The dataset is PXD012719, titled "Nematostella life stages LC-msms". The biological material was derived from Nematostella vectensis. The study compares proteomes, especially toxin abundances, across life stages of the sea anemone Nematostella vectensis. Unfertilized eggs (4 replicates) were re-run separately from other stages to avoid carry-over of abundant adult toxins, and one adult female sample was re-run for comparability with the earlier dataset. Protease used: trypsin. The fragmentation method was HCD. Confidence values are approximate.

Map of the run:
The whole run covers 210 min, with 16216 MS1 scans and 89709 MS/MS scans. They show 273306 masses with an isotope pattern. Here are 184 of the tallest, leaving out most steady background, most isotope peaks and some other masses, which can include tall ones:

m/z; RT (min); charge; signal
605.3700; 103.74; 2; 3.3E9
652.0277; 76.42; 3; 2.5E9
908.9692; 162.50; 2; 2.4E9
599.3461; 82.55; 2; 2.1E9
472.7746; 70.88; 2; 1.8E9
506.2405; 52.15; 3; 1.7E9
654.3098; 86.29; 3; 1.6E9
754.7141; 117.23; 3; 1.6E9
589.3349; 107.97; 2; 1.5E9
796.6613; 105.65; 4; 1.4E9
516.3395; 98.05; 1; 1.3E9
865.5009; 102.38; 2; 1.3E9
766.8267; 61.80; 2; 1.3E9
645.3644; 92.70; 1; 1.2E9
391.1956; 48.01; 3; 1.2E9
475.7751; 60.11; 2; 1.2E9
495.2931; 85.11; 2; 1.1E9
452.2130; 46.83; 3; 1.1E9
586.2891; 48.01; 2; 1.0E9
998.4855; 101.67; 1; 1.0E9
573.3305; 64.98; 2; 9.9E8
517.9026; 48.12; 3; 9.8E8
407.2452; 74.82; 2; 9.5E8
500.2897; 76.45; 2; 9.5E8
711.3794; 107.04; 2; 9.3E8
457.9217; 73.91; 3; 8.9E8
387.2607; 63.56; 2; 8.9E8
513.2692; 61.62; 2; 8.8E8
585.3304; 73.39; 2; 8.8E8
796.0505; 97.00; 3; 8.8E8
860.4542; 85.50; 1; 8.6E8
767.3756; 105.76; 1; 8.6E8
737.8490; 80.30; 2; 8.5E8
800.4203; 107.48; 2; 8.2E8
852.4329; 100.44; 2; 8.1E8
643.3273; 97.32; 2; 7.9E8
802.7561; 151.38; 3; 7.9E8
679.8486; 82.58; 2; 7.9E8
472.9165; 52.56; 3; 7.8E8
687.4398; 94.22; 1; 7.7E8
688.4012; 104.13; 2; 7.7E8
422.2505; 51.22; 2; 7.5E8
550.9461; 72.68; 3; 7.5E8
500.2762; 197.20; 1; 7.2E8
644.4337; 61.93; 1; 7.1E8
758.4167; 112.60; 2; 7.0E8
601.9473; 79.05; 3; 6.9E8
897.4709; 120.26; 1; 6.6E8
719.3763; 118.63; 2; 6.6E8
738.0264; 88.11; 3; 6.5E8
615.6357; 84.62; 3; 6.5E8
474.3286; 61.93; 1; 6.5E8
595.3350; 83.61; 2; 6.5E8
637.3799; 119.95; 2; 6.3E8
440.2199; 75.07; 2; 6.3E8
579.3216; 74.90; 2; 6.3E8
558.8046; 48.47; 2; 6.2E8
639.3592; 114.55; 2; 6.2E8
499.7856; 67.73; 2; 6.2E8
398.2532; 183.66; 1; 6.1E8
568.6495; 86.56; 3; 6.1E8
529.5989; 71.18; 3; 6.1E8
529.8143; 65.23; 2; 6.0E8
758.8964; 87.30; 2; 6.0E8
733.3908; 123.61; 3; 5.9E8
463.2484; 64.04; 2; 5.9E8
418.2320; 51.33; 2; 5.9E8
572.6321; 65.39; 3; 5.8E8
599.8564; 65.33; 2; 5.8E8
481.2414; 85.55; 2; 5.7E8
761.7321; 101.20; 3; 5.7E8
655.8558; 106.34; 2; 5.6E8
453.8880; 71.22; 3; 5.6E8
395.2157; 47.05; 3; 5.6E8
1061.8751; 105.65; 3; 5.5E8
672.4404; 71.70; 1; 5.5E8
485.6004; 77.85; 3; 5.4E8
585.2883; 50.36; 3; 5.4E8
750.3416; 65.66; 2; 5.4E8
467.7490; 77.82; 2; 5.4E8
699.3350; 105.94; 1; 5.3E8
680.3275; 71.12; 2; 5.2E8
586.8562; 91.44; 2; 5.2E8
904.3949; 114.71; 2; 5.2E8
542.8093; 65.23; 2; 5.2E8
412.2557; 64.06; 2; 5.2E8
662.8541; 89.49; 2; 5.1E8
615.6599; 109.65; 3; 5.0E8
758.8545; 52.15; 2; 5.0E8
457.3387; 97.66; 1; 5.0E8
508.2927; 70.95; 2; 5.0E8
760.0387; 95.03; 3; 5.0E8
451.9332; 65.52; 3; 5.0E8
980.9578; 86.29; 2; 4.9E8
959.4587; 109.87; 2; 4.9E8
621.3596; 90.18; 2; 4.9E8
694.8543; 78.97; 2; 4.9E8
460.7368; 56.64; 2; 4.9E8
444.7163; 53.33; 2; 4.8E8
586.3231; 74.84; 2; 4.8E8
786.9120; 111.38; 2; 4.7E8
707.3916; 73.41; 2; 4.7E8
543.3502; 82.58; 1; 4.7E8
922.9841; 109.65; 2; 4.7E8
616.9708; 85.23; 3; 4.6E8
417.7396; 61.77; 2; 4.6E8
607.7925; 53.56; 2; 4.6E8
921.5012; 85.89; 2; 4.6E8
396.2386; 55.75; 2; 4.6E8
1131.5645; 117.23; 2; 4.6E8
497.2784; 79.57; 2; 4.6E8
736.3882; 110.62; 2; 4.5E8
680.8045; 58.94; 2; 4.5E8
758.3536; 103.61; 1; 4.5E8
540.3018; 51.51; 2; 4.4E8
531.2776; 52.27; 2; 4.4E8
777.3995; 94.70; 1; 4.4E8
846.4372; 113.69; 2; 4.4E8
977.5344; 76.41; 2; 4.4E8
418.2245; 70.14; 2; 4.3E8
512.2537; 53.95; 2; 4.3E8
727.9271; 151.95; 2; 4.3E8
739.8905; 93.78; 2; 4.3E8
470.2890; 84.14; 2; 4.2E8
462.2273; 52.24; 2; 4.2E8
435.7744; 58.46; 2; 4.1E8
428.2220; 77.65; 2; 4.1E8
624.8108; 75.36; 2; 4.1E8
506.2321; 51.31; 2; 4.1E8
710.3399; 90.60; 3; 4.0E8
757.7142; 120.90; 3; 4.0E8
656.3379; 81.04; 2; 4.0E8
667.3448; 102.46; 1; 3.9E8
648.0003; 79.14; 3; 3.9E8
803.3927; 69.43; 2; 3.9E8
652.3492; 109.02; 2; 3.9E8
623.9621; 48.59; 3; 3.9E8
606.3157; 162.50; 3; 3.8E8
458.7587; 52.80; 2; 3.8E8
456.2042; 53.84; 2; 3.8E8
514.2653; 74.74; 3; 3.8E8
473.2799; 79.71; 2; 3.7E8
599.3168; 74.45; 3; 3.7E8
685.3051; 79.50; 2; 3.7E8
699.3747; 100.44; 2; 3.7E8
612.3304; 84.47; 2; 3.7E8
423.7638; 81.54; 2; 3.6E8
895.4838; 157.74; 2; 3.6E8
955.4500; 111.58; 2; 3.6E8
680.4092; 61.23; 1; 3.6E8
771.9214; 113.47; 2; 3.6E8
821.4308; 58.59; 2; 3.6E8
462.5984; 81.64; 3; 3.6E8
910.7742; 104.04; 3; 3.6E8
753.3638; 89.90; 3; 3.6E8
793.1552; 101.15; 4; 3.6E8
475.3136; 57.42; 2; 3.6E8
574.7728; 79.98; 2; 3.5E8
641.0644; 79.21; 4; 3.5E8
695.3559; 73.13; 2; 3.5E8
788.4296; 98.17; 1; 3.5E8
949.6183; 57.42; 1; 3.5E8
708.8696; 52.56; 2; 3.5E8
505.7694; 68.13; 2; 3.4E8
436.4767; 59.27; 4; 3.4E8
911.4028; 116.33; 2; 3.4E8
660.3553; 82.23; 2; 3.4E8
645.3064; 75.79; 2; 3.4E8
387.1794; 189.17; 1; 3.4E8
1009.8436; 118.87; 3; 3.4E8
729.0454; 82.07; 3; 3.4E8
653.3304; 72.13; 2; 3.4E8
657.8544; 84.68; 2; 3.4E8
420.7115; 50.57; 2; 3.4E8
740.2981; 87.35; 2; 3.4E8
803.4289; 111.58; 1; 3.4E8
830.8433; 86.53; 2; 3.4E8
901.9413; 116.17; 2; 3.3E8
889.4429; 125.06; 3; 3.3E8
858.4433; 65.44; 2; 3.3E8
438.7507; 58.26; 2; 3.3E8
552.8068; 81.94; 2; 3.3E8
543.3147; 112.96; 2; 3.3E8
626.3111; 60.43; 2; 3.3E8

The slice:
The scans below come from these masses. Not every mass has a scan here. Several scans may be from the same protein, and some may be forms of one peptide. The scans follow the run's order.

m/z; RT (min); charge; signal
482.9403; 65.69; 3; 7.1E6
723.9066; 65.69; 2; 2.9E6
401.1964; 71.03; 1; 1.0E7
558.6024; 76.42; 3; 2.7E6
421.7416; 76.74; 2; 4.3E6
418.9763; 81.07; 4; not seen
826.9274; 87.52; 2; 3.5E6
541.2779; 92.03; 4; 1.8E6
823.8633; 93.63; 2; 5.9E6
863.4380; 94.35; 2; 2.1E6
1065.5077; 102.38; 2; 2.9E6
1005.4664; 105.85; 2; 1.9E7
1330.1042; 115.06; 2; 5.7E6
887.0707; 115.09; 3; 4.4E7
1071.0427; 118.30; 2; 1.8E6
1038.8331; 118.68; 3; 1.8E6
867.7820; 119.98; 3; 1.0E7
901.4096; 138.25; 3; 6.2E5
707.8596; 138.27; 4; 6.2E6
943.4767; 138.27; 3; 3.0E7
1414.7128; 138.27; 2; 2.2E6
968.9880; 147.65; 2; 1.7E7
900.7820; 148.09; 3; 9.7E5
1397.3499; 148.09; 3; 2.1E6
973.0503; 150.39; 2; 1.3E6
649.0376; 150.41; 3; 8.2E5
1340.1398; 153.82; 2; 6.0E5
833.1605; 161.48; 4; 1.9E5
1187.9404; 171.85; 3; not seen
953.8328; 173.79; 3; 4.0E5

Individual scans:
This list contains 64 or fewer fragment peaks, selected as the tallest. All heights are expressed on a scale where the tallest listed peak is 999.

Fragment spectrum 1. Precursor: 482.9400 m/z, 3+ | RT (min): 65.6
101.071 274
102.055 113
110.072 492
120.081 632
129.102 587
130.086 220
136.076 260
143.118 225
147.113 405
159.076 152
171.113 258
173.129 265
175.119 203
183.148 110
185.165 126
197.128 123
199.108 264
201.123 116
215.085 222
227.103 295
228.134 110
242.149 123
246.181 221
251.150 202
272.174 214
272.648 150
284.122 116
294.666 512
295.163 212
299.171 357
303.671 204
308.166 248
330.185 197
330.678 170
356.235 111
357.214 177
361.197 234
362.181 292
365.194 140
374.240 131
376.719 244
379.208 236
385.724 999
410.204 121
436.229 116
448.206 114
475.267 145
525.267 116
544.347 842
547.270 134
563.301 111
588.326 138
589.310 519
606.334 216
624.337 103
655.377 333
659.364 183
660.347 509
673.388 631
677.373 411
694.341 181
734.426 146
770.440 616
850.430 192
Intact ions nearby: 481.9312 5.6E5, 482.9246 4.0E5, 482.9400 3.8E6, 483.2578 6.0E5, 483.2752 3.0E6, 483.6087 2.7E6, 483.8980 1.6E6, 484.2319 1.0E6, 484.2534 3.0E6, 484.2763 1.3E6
Assigned peaks:
101.071,a1
102.055,imm(E)
110.072,imm(H)
129.102,y1-H2O
130.086,y1-NH3
143.118,internal-GI-CO
147.113,y1
171.113,internal-GI
199.108,internal-PE-CO
227.103,internal-PE
228.134,internal-LN
242.149,b2
246.181,y2
251.150,internal-LH
284.122,internal-PEG
294.666,b5-H2O^2
299.171,internal-LNA
303.671,b5^2
330.185,b6-H2O^2
330.678,b6-NH3^2
357.214,y3-NH3
361.197,b3-H2O
362.181,b3-NH3
365.194,internal-HLN
374.240,y3
376.719,y7-H2O^2
379.208,b3
385.724,y7^2
436.229,internal-HLNA
475.267,b4-NH3
525.267,internal-PEGIQ
544.347,y5
588.326,b5-H2O
589.310,b5-NH3
606.334,b5
624.337,internal-PEGIQV
655.377,y6-H2O
659.364,b6-H2O
660.347,b6-NH3
673.388,y6
677.373,b6
770.440,y7
Ranked matches:
#1 QLHLNAPEGIQVK, secure

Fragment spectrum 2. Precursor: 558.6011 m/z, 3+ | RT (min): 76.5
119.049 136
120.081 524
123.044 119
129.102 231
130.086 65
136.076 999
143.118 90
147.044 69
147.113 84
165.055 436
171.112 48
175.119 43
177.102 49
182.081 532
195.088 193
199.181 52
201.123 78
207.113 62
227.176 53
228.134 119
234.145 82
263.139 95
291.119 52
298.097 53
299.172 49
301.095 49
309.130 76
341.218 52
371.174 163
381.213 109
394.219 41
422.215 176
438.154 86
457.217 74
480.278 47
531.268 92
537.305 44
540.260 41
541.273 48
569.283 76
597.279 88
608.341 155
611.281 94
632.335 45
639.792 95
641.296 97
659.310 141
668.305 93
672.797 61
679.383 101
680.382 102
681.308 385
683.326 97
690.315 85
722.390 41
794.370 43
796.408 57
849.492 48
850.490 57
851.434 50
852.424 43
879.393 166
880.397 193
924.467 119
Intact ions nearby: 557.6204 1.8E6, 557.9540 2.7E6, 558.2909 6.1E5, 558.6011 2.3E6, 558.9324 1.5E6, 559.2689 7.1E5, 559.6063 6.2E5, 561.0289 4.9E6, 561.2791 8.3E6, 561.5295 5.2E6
Assigned peaks:
120.081,imm(F)
136.076,imm(Y)
182.081,y1
195.088,b2
228.134,internal-NL
291.119,b3-H2O
298.097,internal-HC(+57.02)
309.130,b3
394.219,a4
422.215,b4
531.268,b9^2
569.283,b5
611.281,b10^2
639.792,b11^2
681.308,b12-H2O^2
683.326,b6
690.315,b12^2
796.408,b7
924.467,b8
Ranked matches:
#1 HGNLFNIQHC(+57.02)GTIY, secure

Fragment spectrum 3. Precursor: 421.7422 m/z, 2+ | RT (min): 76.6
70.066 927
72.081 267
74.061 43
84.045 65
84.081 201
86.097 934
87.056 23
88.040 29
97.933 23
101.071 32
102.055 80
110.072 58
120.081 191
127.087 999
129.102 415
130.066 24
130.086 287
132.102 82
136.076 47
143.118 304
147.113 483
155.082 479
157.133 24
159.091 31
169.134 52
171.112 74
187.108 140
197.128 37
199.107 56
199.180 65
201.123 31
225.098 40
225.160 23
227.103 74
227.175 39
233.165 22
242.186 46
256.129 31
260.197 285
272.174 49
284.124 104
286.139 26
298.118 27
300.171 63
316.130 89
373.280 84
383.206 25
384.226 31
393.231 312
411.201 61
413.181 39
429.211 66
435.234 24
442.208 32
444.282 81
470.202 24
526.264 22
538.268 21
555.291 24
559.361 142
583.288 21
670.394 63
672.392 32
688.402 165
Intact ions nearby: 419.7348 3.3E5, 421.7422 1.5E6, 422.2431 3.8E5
Assigned peaks:
70.066,imm(P)
84.045,imm(E-H2O)
84.081,imm(K-NH3)
86.097,imm(L/I)
102.055,imm(E)
127.087,a2
129.102,y1-H2O
130.086,y1-NH3
147.113,y1
155.082,b2
159.091,imm(W)
199.107,internal-PE-CO
199.180,internal-IL-CO
227.103,internal-PE
227.175,internal-IL
242.186,y2-H2O
256.129,a3
260.197,y2
272.174,internal-WI-CO
284.124,b3
298.118,internal-EW-H2O
300.171,internal-WI
316.130,internal-EW
373.280,y3
384.226,y6-H2O^2
393.231,y6^2
411.201,internal-EWI-H2O
413.181,internal-PEW
429.211,internal-EWI
442.208,a4
470.202,b4
526.264,internal-PEWI
555.291,a5
559.361,y4
583.288,b5
670.394,y5-H2O
688.402,y5
Ranked matches:
#1 GPEWILK, secure

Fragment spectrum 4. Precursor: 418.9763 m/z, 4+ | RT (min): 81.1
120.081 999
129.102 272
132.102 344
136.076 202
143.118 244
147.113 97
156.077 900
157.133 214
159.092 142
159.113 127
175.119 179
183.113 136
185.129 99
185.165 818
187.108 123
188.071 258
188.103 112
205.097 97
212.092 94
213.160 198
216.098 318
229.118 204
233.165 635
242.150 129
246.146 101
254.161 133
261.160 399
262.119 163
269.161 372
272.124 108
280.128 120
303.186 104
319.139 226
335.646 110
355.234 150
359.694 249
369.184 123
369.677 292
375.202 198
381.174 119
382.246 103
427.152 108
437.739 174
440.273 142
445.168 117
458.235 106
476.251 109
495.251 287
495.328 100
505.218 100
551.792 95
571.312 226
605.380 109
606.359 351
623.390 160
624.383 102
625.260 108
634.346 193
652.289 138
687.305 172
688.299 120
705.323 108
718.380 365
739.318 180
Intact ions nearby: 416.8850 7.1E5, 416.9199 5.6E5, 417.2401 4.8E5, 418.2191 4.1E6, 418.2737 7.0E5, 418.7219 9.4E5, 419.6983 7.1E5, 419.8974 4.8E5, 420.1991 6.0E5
Assigned peaks:
120.081,imm(F)
143.118,a2
175.119,y1
272.124,internal-DGV
359.694,y5^2
437.739,y7^2
440.273,y3
495.251,y8^2
551.792,y9^2
571.312,b6
718.380,y5
Ranked matches:
#1 AVETGLLDGVFMHKR, probable

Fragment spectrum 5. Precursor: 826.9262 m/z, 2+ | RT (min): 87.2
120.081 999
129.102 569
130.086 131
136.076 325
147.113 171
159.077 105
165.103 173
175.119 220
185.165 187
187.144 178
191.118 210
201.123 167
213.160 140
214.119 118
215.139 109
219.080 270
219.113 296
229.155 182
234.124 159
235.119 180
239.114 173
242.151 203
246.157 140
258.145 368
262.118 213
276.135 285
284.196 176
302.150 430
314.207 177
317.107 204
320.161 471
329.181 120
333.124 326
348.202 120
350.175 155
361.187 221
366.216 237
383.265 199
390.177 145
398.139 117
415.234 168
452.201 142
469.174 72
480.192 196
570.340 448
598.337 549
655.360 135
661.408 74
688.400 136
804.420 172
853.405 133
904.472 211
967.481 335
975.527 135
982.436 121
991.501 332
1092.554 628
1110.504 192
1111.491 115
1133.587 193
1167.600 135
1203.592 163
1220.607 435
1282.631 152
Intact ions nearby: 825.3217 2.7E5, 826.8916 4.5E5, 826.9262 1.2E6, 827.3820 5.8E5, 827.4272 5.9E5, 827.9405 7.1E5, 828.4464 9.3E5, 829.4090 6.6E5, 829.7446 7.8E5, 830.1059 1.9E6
Assigned peaks:
129.102,y1-H2O
130.086,y1-NH3
136.076,imm(Y)
147.113,y1
159.077,b2
258.145,b3
804.420,y7
967.481,y8
1167.600,y10
1282.631,y11
Ranked matches:
#1 TGVLDSIYSSQQNIK, probable

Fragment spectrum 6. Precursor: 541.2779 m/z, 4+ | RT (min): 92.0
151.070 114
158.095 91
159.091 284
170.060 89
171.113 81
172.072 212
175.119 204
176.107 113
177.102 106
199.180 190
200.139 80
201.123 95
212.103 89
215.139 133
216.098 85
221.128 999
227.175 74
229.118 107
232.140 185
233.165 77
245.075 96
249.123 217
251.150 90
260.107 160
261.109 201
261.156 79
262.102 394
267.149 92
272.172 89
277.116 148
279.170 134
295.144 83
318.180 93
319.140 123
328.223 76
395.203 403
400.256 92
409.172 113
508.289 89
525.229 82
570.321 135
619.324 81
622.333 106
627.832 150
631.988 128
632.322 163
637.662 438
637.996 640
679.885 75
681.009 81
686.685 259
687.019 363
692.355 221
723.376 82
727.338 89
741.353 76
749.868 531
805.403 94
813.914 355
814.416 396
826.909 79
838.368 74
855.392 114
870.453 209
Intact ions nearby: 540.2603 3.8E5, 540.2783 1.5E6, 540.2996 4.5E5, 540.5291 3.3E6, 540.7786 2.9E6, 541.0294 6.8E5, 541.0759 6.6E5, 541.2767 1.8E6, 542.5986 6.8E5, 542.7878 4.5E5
Assigned peaks:
158.095,y1-NH3
172.072,internal-GN
175.119,y1
216.098,internal-TN
221.128,a2
232.140,y2
245.075,internal-DE
249.123,b2
319.140,internal-FGN
395.203,y3
508.289,y4
570.321,y9^2
619.324,y10-NH3^2
622.333,y5
627.832,y10^2
637.662,y16^3
637.996,y16^3 M+1
686.685,y17^3
687.019,y17^3 M+1
692.355,y11^2
723.376,y6
741.353,y12-NH3^2
749.868,y12^2
805.403,y13-NH3^2
813.914,y13^2
814.416,y13^2 M+1
870.453,y7
Ranked matches:
#1 TFGNLKDEDRIFTNLYGR with an M+3 precursor, favoured
#2 TFGN(+0.98)LKDEDRIFTNLYGR with an M+2 precursor, outside chance
Deamidation and a 13C precursor both add about 1 Da.

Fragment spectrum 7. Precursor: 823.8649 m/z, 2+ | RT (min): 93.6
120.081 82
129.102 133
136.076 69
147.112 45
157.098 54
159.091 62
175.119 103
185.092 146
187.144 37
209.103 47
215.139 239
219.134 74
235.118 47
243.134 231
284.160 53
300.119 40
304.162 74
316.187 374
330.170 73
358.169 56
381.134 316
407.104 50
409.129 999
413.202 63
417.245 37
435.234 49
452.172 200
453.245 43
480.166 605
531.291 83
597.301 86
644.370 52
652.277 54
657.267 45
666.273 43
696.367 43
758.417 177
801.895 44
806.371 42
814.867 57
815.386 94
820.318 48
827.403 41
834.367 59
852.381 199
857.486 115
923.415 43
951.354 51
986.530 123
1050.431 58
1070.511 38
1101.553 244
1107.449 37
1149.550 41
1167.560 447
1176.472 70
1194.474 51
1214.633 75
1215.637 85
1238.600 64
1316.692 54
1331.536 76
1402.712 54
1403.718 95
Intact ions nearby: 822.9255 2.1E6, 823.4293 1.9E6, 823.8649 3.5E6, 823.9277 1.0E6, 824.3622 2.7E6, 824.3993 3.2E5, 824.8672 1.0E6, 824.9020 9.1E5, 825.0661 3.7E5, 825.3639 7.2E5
Assigned peaks: no ion series assigned
Ranked matches: not identified

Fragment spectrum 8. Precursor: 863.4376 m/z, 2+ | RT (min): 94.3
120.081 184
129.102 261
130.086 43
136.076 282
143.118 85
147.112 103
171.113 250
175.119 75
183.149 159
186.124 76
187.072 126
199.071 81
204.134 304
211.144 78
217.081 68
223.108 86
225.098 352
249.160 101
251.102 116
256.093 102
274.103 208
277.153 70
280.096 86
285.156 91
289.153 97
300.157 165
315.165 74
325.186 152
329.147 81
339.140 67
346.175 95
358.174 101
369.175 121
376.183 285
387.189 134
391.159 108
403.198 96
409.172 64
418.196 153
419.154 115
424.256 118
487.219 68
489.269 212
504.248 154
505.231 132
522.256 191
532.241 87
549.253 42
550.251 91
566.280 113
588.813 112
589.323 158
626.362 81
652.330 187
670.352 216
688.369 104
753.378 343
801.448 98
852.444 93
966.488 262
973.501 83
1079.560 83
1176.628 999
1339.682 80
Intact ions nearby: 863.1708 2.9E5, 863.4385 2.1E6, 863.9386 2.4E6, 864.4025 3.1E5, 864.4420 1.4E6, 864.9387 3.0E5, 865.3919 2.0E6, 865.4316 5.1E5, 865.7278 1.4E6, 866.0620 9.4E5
Assigned peaks:
129.102,y1-H2O
130.086,y1-NH3
136.076,imm(Y)
143.118,a2
147.112,y1
171.113,b2
183.149,internal-PI-CO
186.124,y2-H2O
187.072,internal-GE
199.071,internal-ES-H2O
204.134,y2
211.144,internal-PI
217.081,internal-ES
223.108,internal-SY-CO
249.160,internal-YI-CO
251.102,internal-SY
256.093,internal-GES-H2O
274.103,internal-GES
277.153,internal-YI
300.157,b3
315.165,internal-NVT
325.186,internal-PIN
358.174,y4-H2O
369.175,b4-H2O
376.183,y4
387.189,b4
424.256,internal-PINV
489.269,y5
522.256,a5
532.241,b5-H2O
550.251,b5
588.813,y11^2
652.330,y6
670.352,y12^2
688.369,internal-PINVTY
753.378,y7
852.444,y8
966.488,y9
973.501,b9
1079.560,y10
1176.628,y11
1339.682,y12
Ranked matches:
#1 LGESYPINVTYIGDGK, secure

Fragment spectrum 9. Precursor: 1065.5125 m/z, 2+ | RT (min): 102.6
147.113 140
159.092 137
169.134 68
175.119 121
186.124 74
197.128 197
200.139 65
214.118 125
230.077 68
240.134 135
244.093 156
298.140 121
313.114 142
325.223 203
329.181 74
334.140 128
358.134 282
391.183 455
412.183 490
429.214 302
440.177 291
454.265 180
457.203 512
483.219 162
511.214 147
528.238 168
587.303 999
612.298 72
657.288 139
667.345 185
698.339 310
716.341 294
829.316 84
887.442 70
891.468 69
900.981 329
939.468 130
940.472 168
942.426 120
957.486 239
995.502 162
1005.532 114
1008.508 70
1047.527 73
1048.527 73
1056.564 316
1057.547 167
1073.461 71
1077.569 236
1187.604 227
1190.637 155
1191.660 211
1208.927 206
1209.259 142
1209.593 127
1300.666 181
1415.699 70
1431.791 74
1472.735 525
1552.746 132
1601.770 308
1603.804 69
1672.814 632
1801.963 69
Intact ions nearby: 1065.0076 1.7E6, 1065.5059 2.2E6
Assigned peaks:
169.134,internal-PV-CO
186.124,internal-NV-CO
197.128,internal-PV
214.118,internal-NV
230.077,internal-DN
244.093,b3
325.223,internal-PVK
358.134,b4
391.183,y3
440.177,b5-NH3
454.265,internal-EPVK
457.203,b5
511.214,b6-NH3
528.238,b6
587.303,y5
657.288,b7
698.339,y6-H2O
716.341,y6
829.316,b9
939.468,y8-H2O
940.472,y8-NH3
942.426,b10
957.486,y8
1056.564,y9
1073.461,b11
1187.604,y10
1300.666,y11
1415.699,y12
1472.735,y13
1601.770,y14
1672.814,y15
Ranked matches:
#1 AGDNVAEGDIMVQIEPVKED with an M+1 precursor, secure

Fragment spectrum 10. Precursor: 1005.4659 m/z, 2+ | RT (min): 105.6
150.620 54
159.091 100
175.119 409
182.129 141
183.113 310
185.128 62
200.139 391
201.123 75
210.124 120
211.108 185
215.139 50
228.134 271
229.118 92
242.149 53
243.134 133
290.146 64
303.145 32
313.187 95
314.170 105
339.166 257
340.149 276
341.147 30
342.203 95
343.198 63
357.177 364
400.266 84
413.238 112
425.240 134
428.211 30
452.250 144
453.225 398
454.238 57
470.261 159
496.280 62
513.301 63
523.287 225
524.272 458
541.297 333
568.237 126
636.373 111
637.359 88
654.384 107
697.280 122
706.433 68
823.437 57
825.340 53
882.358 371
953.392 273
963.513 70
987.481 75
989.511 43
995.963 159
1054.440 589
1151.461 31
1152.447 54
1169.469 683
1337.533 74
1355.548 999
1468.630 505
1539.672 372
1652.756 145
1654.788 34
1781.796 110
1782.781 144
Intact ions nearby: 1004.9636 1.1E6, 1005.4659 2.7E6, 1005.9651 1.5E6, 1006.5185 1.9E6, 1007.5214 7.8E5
Assigned peaks: no ion series assigned
Ranked matches: unassigned

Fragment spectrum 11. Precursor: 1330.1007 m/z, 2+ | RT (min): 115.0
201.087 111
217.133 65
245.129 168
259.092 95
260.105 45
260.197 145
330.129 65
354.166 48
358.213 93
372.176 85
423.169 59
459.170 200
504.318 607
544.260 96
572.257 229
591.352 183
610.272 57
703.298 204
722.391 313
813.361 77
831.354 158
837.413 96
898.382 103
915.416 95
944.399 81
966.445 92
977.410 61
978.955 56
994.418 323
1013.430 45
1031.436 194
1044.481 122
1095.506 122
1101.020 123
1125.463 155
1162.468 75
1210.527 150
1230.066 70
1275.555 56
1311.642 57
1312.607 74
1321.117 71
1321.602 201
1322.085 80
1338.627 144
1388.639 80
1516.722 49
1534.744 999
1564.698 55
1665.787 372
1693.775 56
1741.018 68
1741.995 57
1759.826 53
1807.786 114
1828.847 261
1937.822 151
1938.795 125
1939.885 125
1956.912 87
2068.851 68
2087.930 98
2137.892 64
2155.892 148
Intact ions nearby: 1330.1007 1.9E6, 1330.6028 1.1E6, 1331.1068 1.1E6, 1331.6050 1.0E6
Assigned peaks:
201.087,b2
217.133,internal-PF-CO
245.129,internal-PF
259.092,internal-EE
260.105,internal-MQ
260.197,y2
330.129,b3
354.166,internal-EEL-H2O
358.213,internal-PFL
372.176,internal-EEL
423.169,internal-MQY
459.170,b4
504.318,y4
544.260,a5
572.257,b5
591.352,y5
703.298,b6
722.391,y6
831.354,b7
837.413,y7
978.955,y16^2
994.418,b8
1044.481,y17^2
1095.506,y9
1101.020,y18^2
1125.463,b9
1210.527,y10
1230.066,y20^2
1321.117,parent-H2O^2
1338.627,y11
1516.722,y13-H2O
1534.744,y13
1564.698,b13
1665.787,y14
1828.847,y15
1937.822,b16
1939.885,y16-NH3
1956.912,y16
2068.851,b17
2087.930,y17
2137.892,b18-H2O
2155.892,b18
Ranked matches:
#1 AEEELMQYMPVKDEEDMSPFLK, secure

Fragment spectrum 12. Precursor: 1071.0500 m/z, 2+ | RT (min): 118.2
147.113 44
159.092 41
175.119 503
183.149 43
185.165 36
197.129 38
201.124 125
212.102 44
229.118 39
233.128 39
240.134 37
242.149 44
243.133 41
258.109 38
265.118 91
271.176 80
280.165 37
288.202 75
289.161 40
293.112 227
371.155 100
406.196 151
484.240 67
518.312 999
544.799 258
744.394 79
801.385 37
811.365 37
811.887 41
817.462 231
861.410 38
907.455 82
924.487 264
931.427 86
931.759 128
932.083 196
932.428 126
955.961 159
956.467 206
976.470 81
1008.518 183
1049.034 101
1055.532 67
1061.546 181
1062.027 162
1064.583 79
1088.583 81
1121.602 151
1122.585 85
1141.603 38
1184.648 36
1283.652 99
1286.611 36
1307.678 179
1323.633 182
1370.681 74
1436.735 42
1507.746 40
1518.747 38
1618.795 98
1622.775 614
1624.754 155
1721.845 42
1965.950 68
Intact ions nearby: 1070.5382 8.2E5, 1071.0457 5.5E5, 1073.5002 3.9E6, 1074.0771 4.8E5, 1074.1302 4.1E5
Assigned peaks: no ion series assigned
Ranked matches: not identified

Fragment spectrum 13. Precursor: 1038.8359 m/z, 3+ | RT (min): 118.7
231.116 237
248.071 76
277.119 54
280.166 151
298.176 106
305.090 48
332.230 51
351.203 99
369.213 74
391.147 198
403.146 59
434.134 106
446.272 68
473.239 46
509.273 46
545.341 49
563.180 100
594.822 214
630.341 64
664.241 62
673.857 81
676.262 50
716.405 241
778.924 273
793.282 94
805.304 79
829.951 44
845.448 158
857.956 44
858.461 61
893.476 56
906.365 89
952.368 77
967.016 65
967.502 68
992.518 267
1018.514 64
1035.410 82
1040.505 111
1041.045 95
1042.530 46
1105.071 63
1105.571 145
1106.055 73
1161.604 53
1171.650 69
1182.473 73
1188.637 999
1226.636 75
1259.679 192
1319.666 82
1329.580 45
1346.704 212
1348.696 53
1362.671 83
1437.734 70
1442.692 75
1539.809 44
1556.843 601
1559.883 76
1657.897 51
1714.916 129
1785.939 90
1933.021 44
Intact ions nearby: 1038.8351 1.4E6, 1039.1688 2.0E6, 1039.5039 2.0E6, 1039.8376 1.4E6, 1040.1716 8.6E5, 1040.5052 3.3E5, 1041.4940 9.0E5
Assigned peaks:
231.116,b2
248.071,internal-C(+57.02)S
277.119,internal-EF
280.166,internal-PLS-H2O
298.176,internal-PLS
305.090,internal-C(+57.02)SG
332.230,y3
369.213,internal-GTPL
391.147,b3
403.146,internal-SGEE
434.134,internal-C(+57.02)SGE
446.272,y4
473.239,internal-PVFE
545.341,y5
594.822,y11^2
630.341,y12^2
664.241,b6
673.857,y13^2
716.405,y7
778.924,y15^2
793.282,b7
845.448,y8
857.956,y17^2
858.461,y17^2 M+1
893.476,y18^2
906.365,b8
967.016,y19^2
992.518,y9
1035.410,b9
1105.071,y21^2
1105.571,y21^2 M+1
1161.604,y22^2
1182.473,b10
1188.637,y11
1259.679,y12
1346.704,y13
1362.671,y26^2
1442.692,y27^2
1539.809,y15-NH3
1556.843,y15
1657.897,y16
1714.916,y17
1785.939,y18
1933.021,y19
Ranked matches:
#1 MVC(+57.02)SGEEIEFFAGTPLSAPVFEGNVNGKK, secure

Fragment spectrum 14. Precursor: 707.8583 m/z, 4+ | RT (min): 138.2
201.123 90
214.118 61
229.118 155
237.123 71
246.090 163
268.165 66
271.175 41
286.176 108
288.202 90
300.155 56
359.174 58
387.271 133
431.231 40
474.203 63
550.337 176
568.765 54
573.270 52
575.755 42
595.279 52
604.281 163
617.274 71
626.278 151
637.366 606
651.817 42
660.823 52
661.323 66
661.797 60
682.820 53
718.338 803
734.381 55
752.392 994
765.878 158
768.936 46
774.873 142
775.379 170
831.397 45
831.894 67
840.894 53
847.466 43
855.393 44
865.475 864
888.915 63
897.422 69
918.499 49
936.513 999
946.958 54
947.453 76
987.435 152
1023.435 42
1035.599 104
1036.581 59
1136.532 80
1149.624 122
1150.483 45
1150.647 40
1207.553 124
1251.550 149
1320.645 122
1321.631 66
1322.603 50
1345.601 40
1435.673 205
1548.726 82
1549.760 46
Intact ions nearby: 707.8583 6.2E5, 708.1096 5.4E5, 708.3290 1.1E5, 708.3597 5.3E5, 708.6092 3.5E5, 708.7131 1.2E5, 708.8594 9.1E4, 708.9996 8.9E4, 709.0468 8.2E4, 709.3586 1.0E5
Assigned peaks:
201.123,internal-ID-CO
214.118,internal-NV
229.118,internal-ID
246.090,internal-MN
268.165,b3-H2O
271.175,y2-NH3
286.176,b3
288.202,y2
300.155,internal-AID
359.174,internal-LMN
387.271,y3
431.231,b4-H2O
474.203,internal-DLMN
550.337,y4
568.765,b10^2
595.279,b11-H2O^2
604.281,b11^2
637.366,y5
651.817,b12-H2O^2
660.823,b12^2
661.323,b12^2 M+1
718.338,b13^2
734.381,y6-H2O
752.392,y6
765.878,b14-H2O^2
774.873,b14^2
775.379,b14^2 M+1
831.397,b15-H2O^2
831.894,b15-NH3^2
847.466,y7-H2O
865.475,y7
888.915,b16-NH3^2
897.422,b16^2
918.499,y8-H2O
936.513,y8
946.958,b17^2
947.453,b17^2 M+1
1136.532,b10
1149.624,y10
1207.553,b11
1320.645,b12
1435.673,b13
Ranked matches:
#1 LATYGETRDEAIDLMNVALDSYVIR, secure

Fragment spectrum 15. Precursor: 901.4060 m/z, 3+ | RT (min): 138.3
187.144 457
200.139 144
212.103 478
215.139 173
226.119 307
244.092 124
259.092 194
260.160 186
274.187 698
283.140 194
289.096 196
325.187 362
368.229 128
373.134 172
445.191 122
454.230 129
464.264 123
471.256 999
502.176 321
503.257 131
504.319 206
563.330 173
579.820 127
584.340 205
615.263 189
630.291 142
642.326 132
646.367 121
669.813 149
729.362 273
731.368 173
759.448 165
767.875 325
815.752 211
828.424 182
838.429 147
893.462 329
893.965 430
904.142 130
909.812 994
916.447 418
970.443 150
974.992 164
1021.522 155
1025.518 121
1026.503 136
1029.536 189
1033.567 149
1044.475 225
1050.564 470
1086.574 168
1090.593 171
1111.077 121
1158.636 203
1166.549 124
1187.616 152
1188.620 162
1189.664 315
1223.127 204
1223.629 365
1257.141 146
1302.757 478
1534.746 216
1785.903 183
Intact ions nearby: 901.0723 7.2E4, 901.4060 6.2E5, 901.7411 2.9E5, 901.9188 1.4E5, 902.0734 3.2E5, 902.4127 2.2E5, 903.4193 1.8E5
Assigned peaks:
244.092,b2
373.134,b3
502.176,b4
504.319,y4
615.263,b5
669.813,y11^2
767.875,y13^2
970.443,y16-NH3^2
1044.475,y17^2
1534.746,y13
Ranked matches:
#1 (+43.01)-AEEELMQYMPVKDEEDMSPFLK, outside chance

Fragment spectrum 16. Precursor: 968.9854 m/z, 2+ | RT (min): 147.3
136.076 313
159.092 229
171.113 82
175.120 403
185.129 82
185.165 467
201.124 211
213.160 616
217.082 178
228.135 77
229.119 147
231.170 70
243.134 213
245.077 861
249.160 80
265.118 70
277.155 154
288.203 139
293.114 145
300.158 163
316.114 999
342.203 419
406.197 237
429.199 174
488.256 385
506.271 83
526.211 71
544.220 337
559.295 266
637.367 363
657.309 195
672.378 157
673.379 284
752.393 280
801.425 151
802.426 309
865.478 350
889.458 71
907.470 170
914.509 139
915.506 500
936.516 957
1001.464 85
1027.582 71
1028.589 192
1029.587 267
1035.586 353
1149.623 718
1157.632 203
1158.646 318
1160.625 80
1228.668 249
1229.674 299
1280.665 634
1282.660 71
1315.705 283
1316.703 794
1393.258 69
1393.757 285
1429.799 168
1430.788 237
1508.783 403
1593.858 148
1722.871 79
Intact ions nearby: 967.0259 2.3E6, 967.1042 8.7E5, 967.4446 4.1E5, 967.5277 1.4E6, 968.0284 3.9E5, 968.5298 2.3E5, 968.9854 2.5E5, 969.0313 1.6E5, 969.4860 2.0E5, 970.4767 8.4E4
Compared with scan 14, this peptide measures about 891.45 Da lighter. Recurring here: that scan's y2, y5, y6, y7, y8 and y10. Shifted by that mass: scan 14's b10 to 245.077 (b2 here), b11 to 316.114 (b3 here), b12 to 429.199 (b4 here), b13 to 544.220 (b5 here).
Assigned peaks:
136.076,imm(Y)
171.113,internal-VA
175.120,y1
185.129,internal-AI
185.165,internal-VI-CO
201.124,internal-ID-CO
213.160,internal-VI
217.082,a2
229.119,internal-ID
245.077,b2
288.203,y2
300.158,internal-AID
316.114,b3
342.203,internal-IDL
429.199,b4
526.211,b5-H2O
544.220,b5
637.367,y5
657.309,b6
752.393,y6
802.426,y14-H2O^2
865.478,y7
936.516,y8
1001.464,b9
1035.586,y9
1149.623,y10
1280.665,y11
1393.757,y12
1508.783,y13
Ranked matches:
#1 DEAIDLMNVALDSYVIR, secure

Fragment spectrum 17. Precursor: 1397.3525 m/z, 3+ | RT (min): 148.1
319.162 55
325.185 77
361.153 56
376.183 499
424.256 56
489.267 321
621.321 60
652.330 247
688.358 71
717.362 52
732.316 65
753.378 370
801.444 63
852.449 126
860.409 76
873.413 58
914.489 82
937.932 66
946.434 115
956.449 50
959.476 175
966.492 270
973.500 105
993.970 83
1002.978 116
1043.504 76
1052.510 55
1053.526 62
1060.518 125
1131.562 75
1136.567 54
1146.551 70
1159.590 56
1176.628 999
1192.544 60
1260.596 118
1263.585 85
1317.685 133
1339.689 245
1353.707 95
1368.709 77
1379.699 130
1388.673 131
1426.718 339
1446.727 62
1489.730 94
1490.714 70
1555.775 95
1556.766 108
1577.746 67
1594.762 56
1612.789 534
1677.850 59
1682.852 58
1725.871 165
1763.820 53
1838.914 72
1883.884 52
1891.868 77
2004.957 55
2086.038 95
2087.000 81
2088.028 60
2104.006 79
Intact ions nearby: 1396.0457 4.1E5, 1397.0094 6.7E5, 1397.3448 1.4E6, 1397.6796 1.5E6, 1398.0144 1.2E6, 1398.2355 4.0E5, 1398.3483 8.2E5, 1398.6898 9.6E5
Assigned peaks:
319.162,y3
325.185,internal-PIN
361.153,internal-C(+57.02)SL
376.183,y4
424.256,internal-PINV
489.267,y5
652.330,y6
732.316,b7
753.378,y7
852.449,y8
860.409,b8
873.413,b16-NH3^2
937.932,b17-NH3^2
946.434,b17^2
959.476,b9
966.492,y9
993.970,b18-H2O^2
1002.978,b18^2
1043.504,y19^2
1052.510,b19^2
1060.518,b10
1131.562,b11
1159.590,y11-NH3
1176.628,y11
1260.596,b12
1339.689,y12
1388.673,b13
1426.718,y13
1489.730,b14
1555.775,y14
1556.766,y28-NH3^2
1594.762,y15-H2O
1612.789,y15
1725.871,y16
1891.868,b17
2004.957,b18
2086.038,y19
2087.000,b19-NH3
2104.006,b19
Ranked matches:
#1 NQSTSVDKVTAEQTSWELVC(+57.02)SLLGESYPINVTYIGDGK with an M+1 precursor, secure

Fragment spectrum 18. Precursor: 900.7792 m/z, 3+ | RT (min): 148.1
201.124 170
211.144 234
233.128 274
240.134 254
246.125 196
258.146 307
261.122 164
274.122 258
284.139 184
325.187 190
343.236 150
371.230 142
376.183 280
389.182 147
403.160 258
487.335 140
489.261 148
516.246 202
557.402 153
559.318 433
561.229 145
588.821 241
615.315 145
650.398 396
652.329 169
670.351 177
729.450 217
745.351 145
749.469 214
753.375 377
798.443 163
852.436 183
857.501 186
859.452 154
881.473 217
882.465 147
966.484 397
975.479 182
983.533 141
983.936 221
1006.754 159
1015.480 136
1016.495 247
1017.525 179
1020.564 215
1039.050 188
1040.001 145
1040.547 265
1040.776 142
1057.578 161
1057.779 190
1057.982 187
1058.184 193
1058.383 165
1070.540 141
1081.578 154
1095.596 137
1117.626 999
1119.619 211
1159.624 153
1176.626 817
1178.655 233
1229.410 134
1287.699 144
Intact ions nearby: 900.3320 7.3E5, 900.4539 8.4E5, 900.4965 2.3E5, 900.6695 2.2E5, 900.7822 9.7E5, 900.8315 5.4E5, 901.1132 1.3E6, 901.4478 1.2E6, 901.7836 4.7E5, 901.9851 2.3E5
Compared with scan 8, this peptide measures about 974.46 Da heavier. Recurring here: that scan's y5, y6, y7, y8, y9, y11, y11^2 and y12^2.
Assigned peaks:
246.125,a2
274.122,b2
325.187,internal-PIN
371.230,internal-SLLG
376.183,y4
403.160,b3
489.261,y5
516.246,b4
588.821,y11^2
615.315,b5
652.329,y6
670.351,y12^2
753.375,y7
852.436,y8
966.484,y9
975.479,b8
1070.540,b9-H2O
1176.626,y11
Ranked matches:
#1 SWELVC(+57.02)SLLGESYPINVTYIGDGK, secure

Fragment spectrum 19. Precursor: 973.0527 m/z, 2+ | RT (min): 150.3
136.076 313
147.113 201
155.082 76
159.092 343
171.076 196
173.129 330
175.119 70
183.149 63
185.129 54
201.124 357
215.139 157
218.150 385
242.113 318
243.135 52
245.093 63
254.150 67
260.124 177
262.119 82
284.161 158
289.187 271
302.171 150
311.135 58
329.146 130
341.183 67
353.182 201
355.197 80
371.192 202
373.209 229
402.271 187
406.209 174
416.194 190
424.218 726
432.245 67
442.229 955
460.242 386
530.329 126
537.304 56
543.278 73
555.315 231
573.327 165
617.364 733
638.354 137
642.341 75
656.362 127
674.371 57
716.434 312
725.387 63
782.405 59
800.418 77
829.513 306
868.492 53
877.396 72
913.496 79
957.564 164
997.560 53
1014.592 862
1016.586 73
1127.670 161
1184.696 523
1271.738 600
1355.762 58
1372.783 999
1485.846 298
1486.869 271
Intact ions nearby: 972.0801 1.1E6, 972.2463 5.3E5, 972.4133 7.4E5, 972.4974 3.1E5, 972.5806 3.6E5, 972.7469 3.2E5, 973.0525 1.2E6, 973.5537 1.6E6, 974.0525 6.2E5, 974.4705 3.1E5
Assigned peaks:
147.113,y1
173.129,a2
185.129,internal-AI
201.124,b2
215.139,internal-IT
218.150,y2
242.113,internal-TSA-H2O
260.124,internal-TSA
284.161,b3-H2O
289.187,y3
302.171,b3
371.192,b4-H2O
373.209,internal-ITSA
402.271,y4
432.245,a5
442.229,b5-H2O
460.242,b5
530.329,y5
555.315,b6-H2O
573.327,b6
617.364,y6
656.362,b7-H2O
674.371,b7
716.434,y7
800.418,b9-H2O
829.513,y8
913.496,b10-H2O
957.564,y9
997.560,y10-NH3
1014.592,y10
1127.670,y11
1184.696,y12
1271.738,y13
1355.762,y14-NH3
1372.783,y14
1485.846,y15
Ranked matches:
#1 SITSAITSGLGQLVSQLAAK, secure

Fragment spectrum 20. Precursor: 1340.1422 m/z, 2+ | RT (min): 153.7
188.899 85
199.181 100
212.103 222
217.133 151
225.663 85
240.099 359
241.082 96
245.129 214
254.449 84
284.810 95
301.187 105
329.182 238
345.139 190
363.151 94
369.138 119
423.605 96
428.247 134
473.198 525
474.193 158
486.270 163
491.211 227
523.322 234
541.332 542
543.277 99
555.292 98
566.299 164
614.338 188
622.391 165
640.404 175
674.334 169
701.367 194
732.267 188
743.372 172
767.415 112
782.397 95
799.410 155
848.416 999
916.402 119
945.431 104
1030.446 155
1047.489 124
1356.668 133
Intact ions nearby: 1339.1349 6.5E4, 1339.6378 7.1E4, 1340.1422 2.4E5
Assigned peaks:
212.103,b3-H2O
217.133,internal-PF-CO
245.129,internal-PF
301.187,a4
329.182,b4
345.139,y3-H2O
363.151,y3
428.247,b5
473.198,y4-H2O
486.270,internal-PFIQ
491.211,y4
523.322,b6-H2O
541.332,b6
622.391,b7-H2O
640.404,b7
743.372,internal-PFIQQE
848.416,y7
945.431,y8-NH3
Ranked matches:
#1 GTAVVLVC(+57.02)PMDGMEAIANPFIQQES with an M+2 precursor, probable

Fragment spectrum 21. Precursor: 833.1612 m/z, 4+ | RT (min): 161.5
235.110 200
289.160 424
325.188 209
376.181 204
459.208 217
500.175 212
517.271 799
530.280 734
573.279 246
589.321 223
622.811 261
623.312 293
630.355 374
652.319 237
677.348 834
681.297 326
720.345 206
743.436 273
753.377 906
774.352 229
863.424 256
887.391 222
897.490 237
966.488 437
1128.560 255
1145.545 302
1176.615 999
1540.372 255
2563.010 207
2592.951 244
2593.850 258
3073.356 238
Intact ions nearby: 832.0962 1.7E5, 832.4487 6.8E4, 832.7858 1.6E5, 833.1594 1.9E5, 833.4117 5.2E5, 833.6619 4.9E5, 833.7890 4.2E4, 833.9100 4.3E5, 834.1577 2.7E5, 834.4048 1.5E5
Against scan 18, this peptide measures about 629.30 Da heavier. Shared peaks include that scan's y4, y6, y7, y9 and y11. Moved by the same mass: scan 18's b4 to 1145.545 (b10 here).
Assigned peaks:
325.188,internal-PIN
376.181,y4
652.319,y6
753.377,y7
863.424,y16^2
966.488,y9
1145.545,b10
1176.615,y11
Ranked matches:
#1 VTAEQTSWELVC(+57.02)SLLGESYPINVTYIGDGK, uncertain

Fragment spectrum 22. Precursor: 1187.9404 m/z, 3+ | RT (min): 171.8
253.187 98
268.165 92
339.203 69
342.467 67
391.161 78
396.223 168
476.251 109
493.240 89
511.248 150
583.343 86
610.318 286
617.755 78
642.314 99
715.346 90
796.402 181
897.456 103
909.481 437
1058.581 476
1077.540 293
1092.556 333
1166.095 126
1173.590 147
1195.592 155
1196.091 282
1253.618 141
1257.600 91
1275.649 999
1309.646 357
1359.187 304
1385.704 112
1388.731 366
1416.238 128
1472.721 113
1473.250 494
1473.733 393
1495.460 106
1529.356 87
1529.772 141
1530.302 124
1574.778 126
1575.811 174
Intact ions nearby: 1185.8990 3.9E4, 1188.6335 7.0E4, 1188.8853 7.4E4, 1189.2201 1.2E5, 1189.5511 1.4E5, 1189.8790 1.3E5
Assigned peaks:
391.161,b4
1058.581,y9
1173.590,y10
1195.592,y20^2
1196.091,y20^2 M+1
1309.646,y22^2
1359.187,y23^2
1385.704,y12
1473.250,y25^2
1529.772,y26^2
Ranked matches:
#1 GFDALLN(+0.98)LVLDNTIEYLRDPDDPLKLSDETR, outside chance

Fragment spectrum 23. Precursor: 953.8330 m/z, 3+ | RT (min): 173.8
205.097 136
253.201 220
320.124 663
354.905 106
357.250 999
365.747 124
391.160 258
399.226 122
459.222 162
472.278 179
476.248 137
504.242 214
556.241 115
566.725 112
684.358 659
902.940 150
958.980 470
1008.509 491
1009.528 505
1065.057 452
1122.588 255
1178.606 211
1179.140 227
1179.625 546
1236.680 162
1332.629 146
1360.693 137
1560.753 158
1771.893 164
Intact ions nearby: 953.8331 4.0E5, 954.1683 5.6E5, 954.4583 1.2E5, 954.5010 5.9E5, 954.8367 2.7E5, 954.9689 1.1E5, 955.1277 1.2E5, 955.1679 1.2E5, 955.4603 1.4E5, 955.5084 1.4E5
Assigned peaks:
205.097,b2
320.124,b3
357.250,y3
391.160,b4
472.278,y4
476.248,a5
504.242,b5
684.358,y6
958.980,y16^2
1008.509,y17^2
1065.057,y18^2
1178.606,y20^2
1360.693,y11
Ranked matches:
#1 GFDALLNLVLDNTIEYLRDPDDPLK, probable

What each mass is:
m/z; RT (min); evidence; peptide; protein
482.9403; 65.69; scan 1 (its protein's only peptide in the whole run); QLHLNAPEGIQVK; Gamma-sarcoglycan (A7SLK0) (rests on one peptide)
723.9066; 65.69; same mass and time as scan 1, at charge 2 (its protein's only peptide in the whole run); QLHLNAPEGIQVK; Gamma-sarcoglycan (A7SLK0) (rests on one peptide)
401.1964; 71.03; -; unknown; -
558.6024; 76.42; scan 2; HGNLFNIQHC(+57.02)GTIY; Propionyl-CoA carboxylase alpha chain, mitochondrial (A7SLP5)
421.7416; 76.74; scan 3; GPEWILK; NADH dehydrogenase [ubiquinone] flavoprotein 1, mitochondrial (A7RST7)
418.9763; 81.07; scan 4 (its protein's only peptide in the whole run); AVETGLLDGVFMHKR; non-specific serine/threonine protein kinase (A7S5T5) (rests on one peptide)
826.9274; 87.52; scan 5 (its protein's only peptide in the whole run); TGVLDSIYSSQQNIK; Uncharacterized protein (A7RR02) (rests on one peptide)
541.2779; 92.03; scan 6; TFGNLKDEDRIFTNLYGR with an M+3 precursor (uncertain); NADH dehydrogenase [ubiquinone] flavoprotein 1, mitochondrial (A7RST7)
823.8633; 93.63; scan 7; unknown; -
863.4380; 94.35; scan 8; LGESYPINVTYIGDGK; Propionyl-CoA carboxylase alpha chain, mitochondrial (A7SLP5)
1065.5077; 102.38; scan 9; AGDNVAEGDIMVQIEPVKED with an M+1 precursor; Propionyl-CoA carboxylase alpha chain, mitochondrial (A7SLP5)
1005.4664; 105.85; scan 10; unknown; -
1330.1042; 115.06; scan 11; AEEELMQYMPVKDEEDMSPFLK; Propionyl-CoA carboxylase alpha chain, mitochondrial (A7SLP5)
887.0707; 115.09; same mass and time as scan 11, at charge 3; AEEELMQYMPVKDEEDMSPFLK; Propionyl-CoA carboxylase alpha chain, mitochondrial (A7SLP5)
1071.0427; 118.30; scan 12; unknown; -
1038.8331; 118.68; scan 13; MVC(+57.02)SGEEIEFFAGTPLSAPVFEGNVNGKK; Propionyl-CoA carboxylase alpha chain, mitochondrial (A7SLP5)
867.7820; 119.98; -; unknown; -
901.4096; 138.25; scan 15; (+43.01)-AEEELMQYMPVKDEEDMSPFLK (only a guess); Propionyl-CoA carboxylase alpha chain, mitochondrial (A7SLP5), if the peptide is right
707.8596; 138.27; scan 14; LATYGETRDEAIDLMNVALDSYVIR; Propionyl-CoA carboxylase alpha chain, mitochondrial (A7SLP5)
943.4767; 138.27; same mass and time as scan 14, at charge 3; LATYGETRDEAIDLMNVALDSYVIR; Propionyl-CoA carboxylase alpha chain, mitochondrial (A7SLP5)
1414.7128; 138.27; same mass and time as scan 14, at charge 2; LATYGETRDEAIDLMNVALDSYVIR; Propionyl-CoA carboxylase alpha chain, mitochondrial (A7SLP5)
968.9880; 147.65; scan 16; DEAIDLMNVALDSYVIR; Propionyl-CoA carboxylase alpha chain, mitochondrial (A7SLP5)
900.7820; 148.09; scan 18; SWELVC(+57.02)SLLGESYPINVTYIGDGK; Propionyl-CoA carboxylase alpha chain, mitochondrial (A7SLP5)
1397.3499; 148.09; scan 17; NQSTSVDKVTAEQTSWELVC(+57.02)SLLGESYPINVTYIGDGK with an M+1 precursor; Propionyl-CoA carboxylase alpha chain, mitochondrial (A7SLP5)
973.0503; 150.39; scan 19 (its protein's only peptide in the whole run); SITSAITSGLGQLVSQLAAK; Peroxisomal membrane protein 2 (A7SU19) (rests on one peptide)
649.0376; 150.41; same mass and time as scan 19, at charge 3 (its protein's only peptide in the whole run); SITSAITSGLGQLVSQLAAK; Peroxisomal membrane protein 2 (A7SU19) (rests on one peptide)
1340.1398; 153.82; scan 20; GTAVVLVC(+57.02)PMDGMEAIANPFIQQES with an M+2 precursor; U6 snRNA-associated Sm-like protein LSm7 (A7S5M5)
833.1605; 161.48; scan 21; VTAEQTSWELVC(+57.02)SLLGESYPINVTYIGDGK (uncertain); Propionyl-CoA carboxylase alpha chain, mitochondrial (A7SLP5), if the peptide is right
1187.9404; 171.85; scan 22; GFDALLN(+0.98)LVLDNTIEYLRDPDDPLKLSDETR (only a guess); U6 snRNA-associated Sm-like protein LSm7 (A7S5M5), if the peptide is right
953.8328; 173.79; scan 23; GFDALLNLVLDNTIEYLRDPDDPLK; U6 snRNA-associated Sm-like protein LSm7 (A7S5M5)

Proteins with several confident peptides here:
- Scans 2, 8, 9, 11, 13, 14, 16, 17 and 18: 9 peptides of Propionyl-CoA carboxylase alpha chain, mitochondrial (NEMVEDRAFT_v1g171935, A7SLP5). These scans cover residues 428-452, 521-558, 561-589, 598-611, 619-640 and 691-710 of its 710 residues. Scans 15 and 21 may belong here too.
- Scans 3 and 6: 2 peptides of NADH dehydrogenase [ubiquinone] flavoprotein 1, mitochondrial (NEMVEDRAFT_v1g181539, A7RST7). These scans cover residues 42-59 and 83-89 of its 477 residues.
- Scans 20 and 23: 2 peptides of U6 snRNA-associated Sm-like protein LSm7 (NEMVEDRAFT_v1g243034, A7S5M5). These scans cover residues 39-63 and 78-102 of its 102 residues. Scan 22 may belong here too.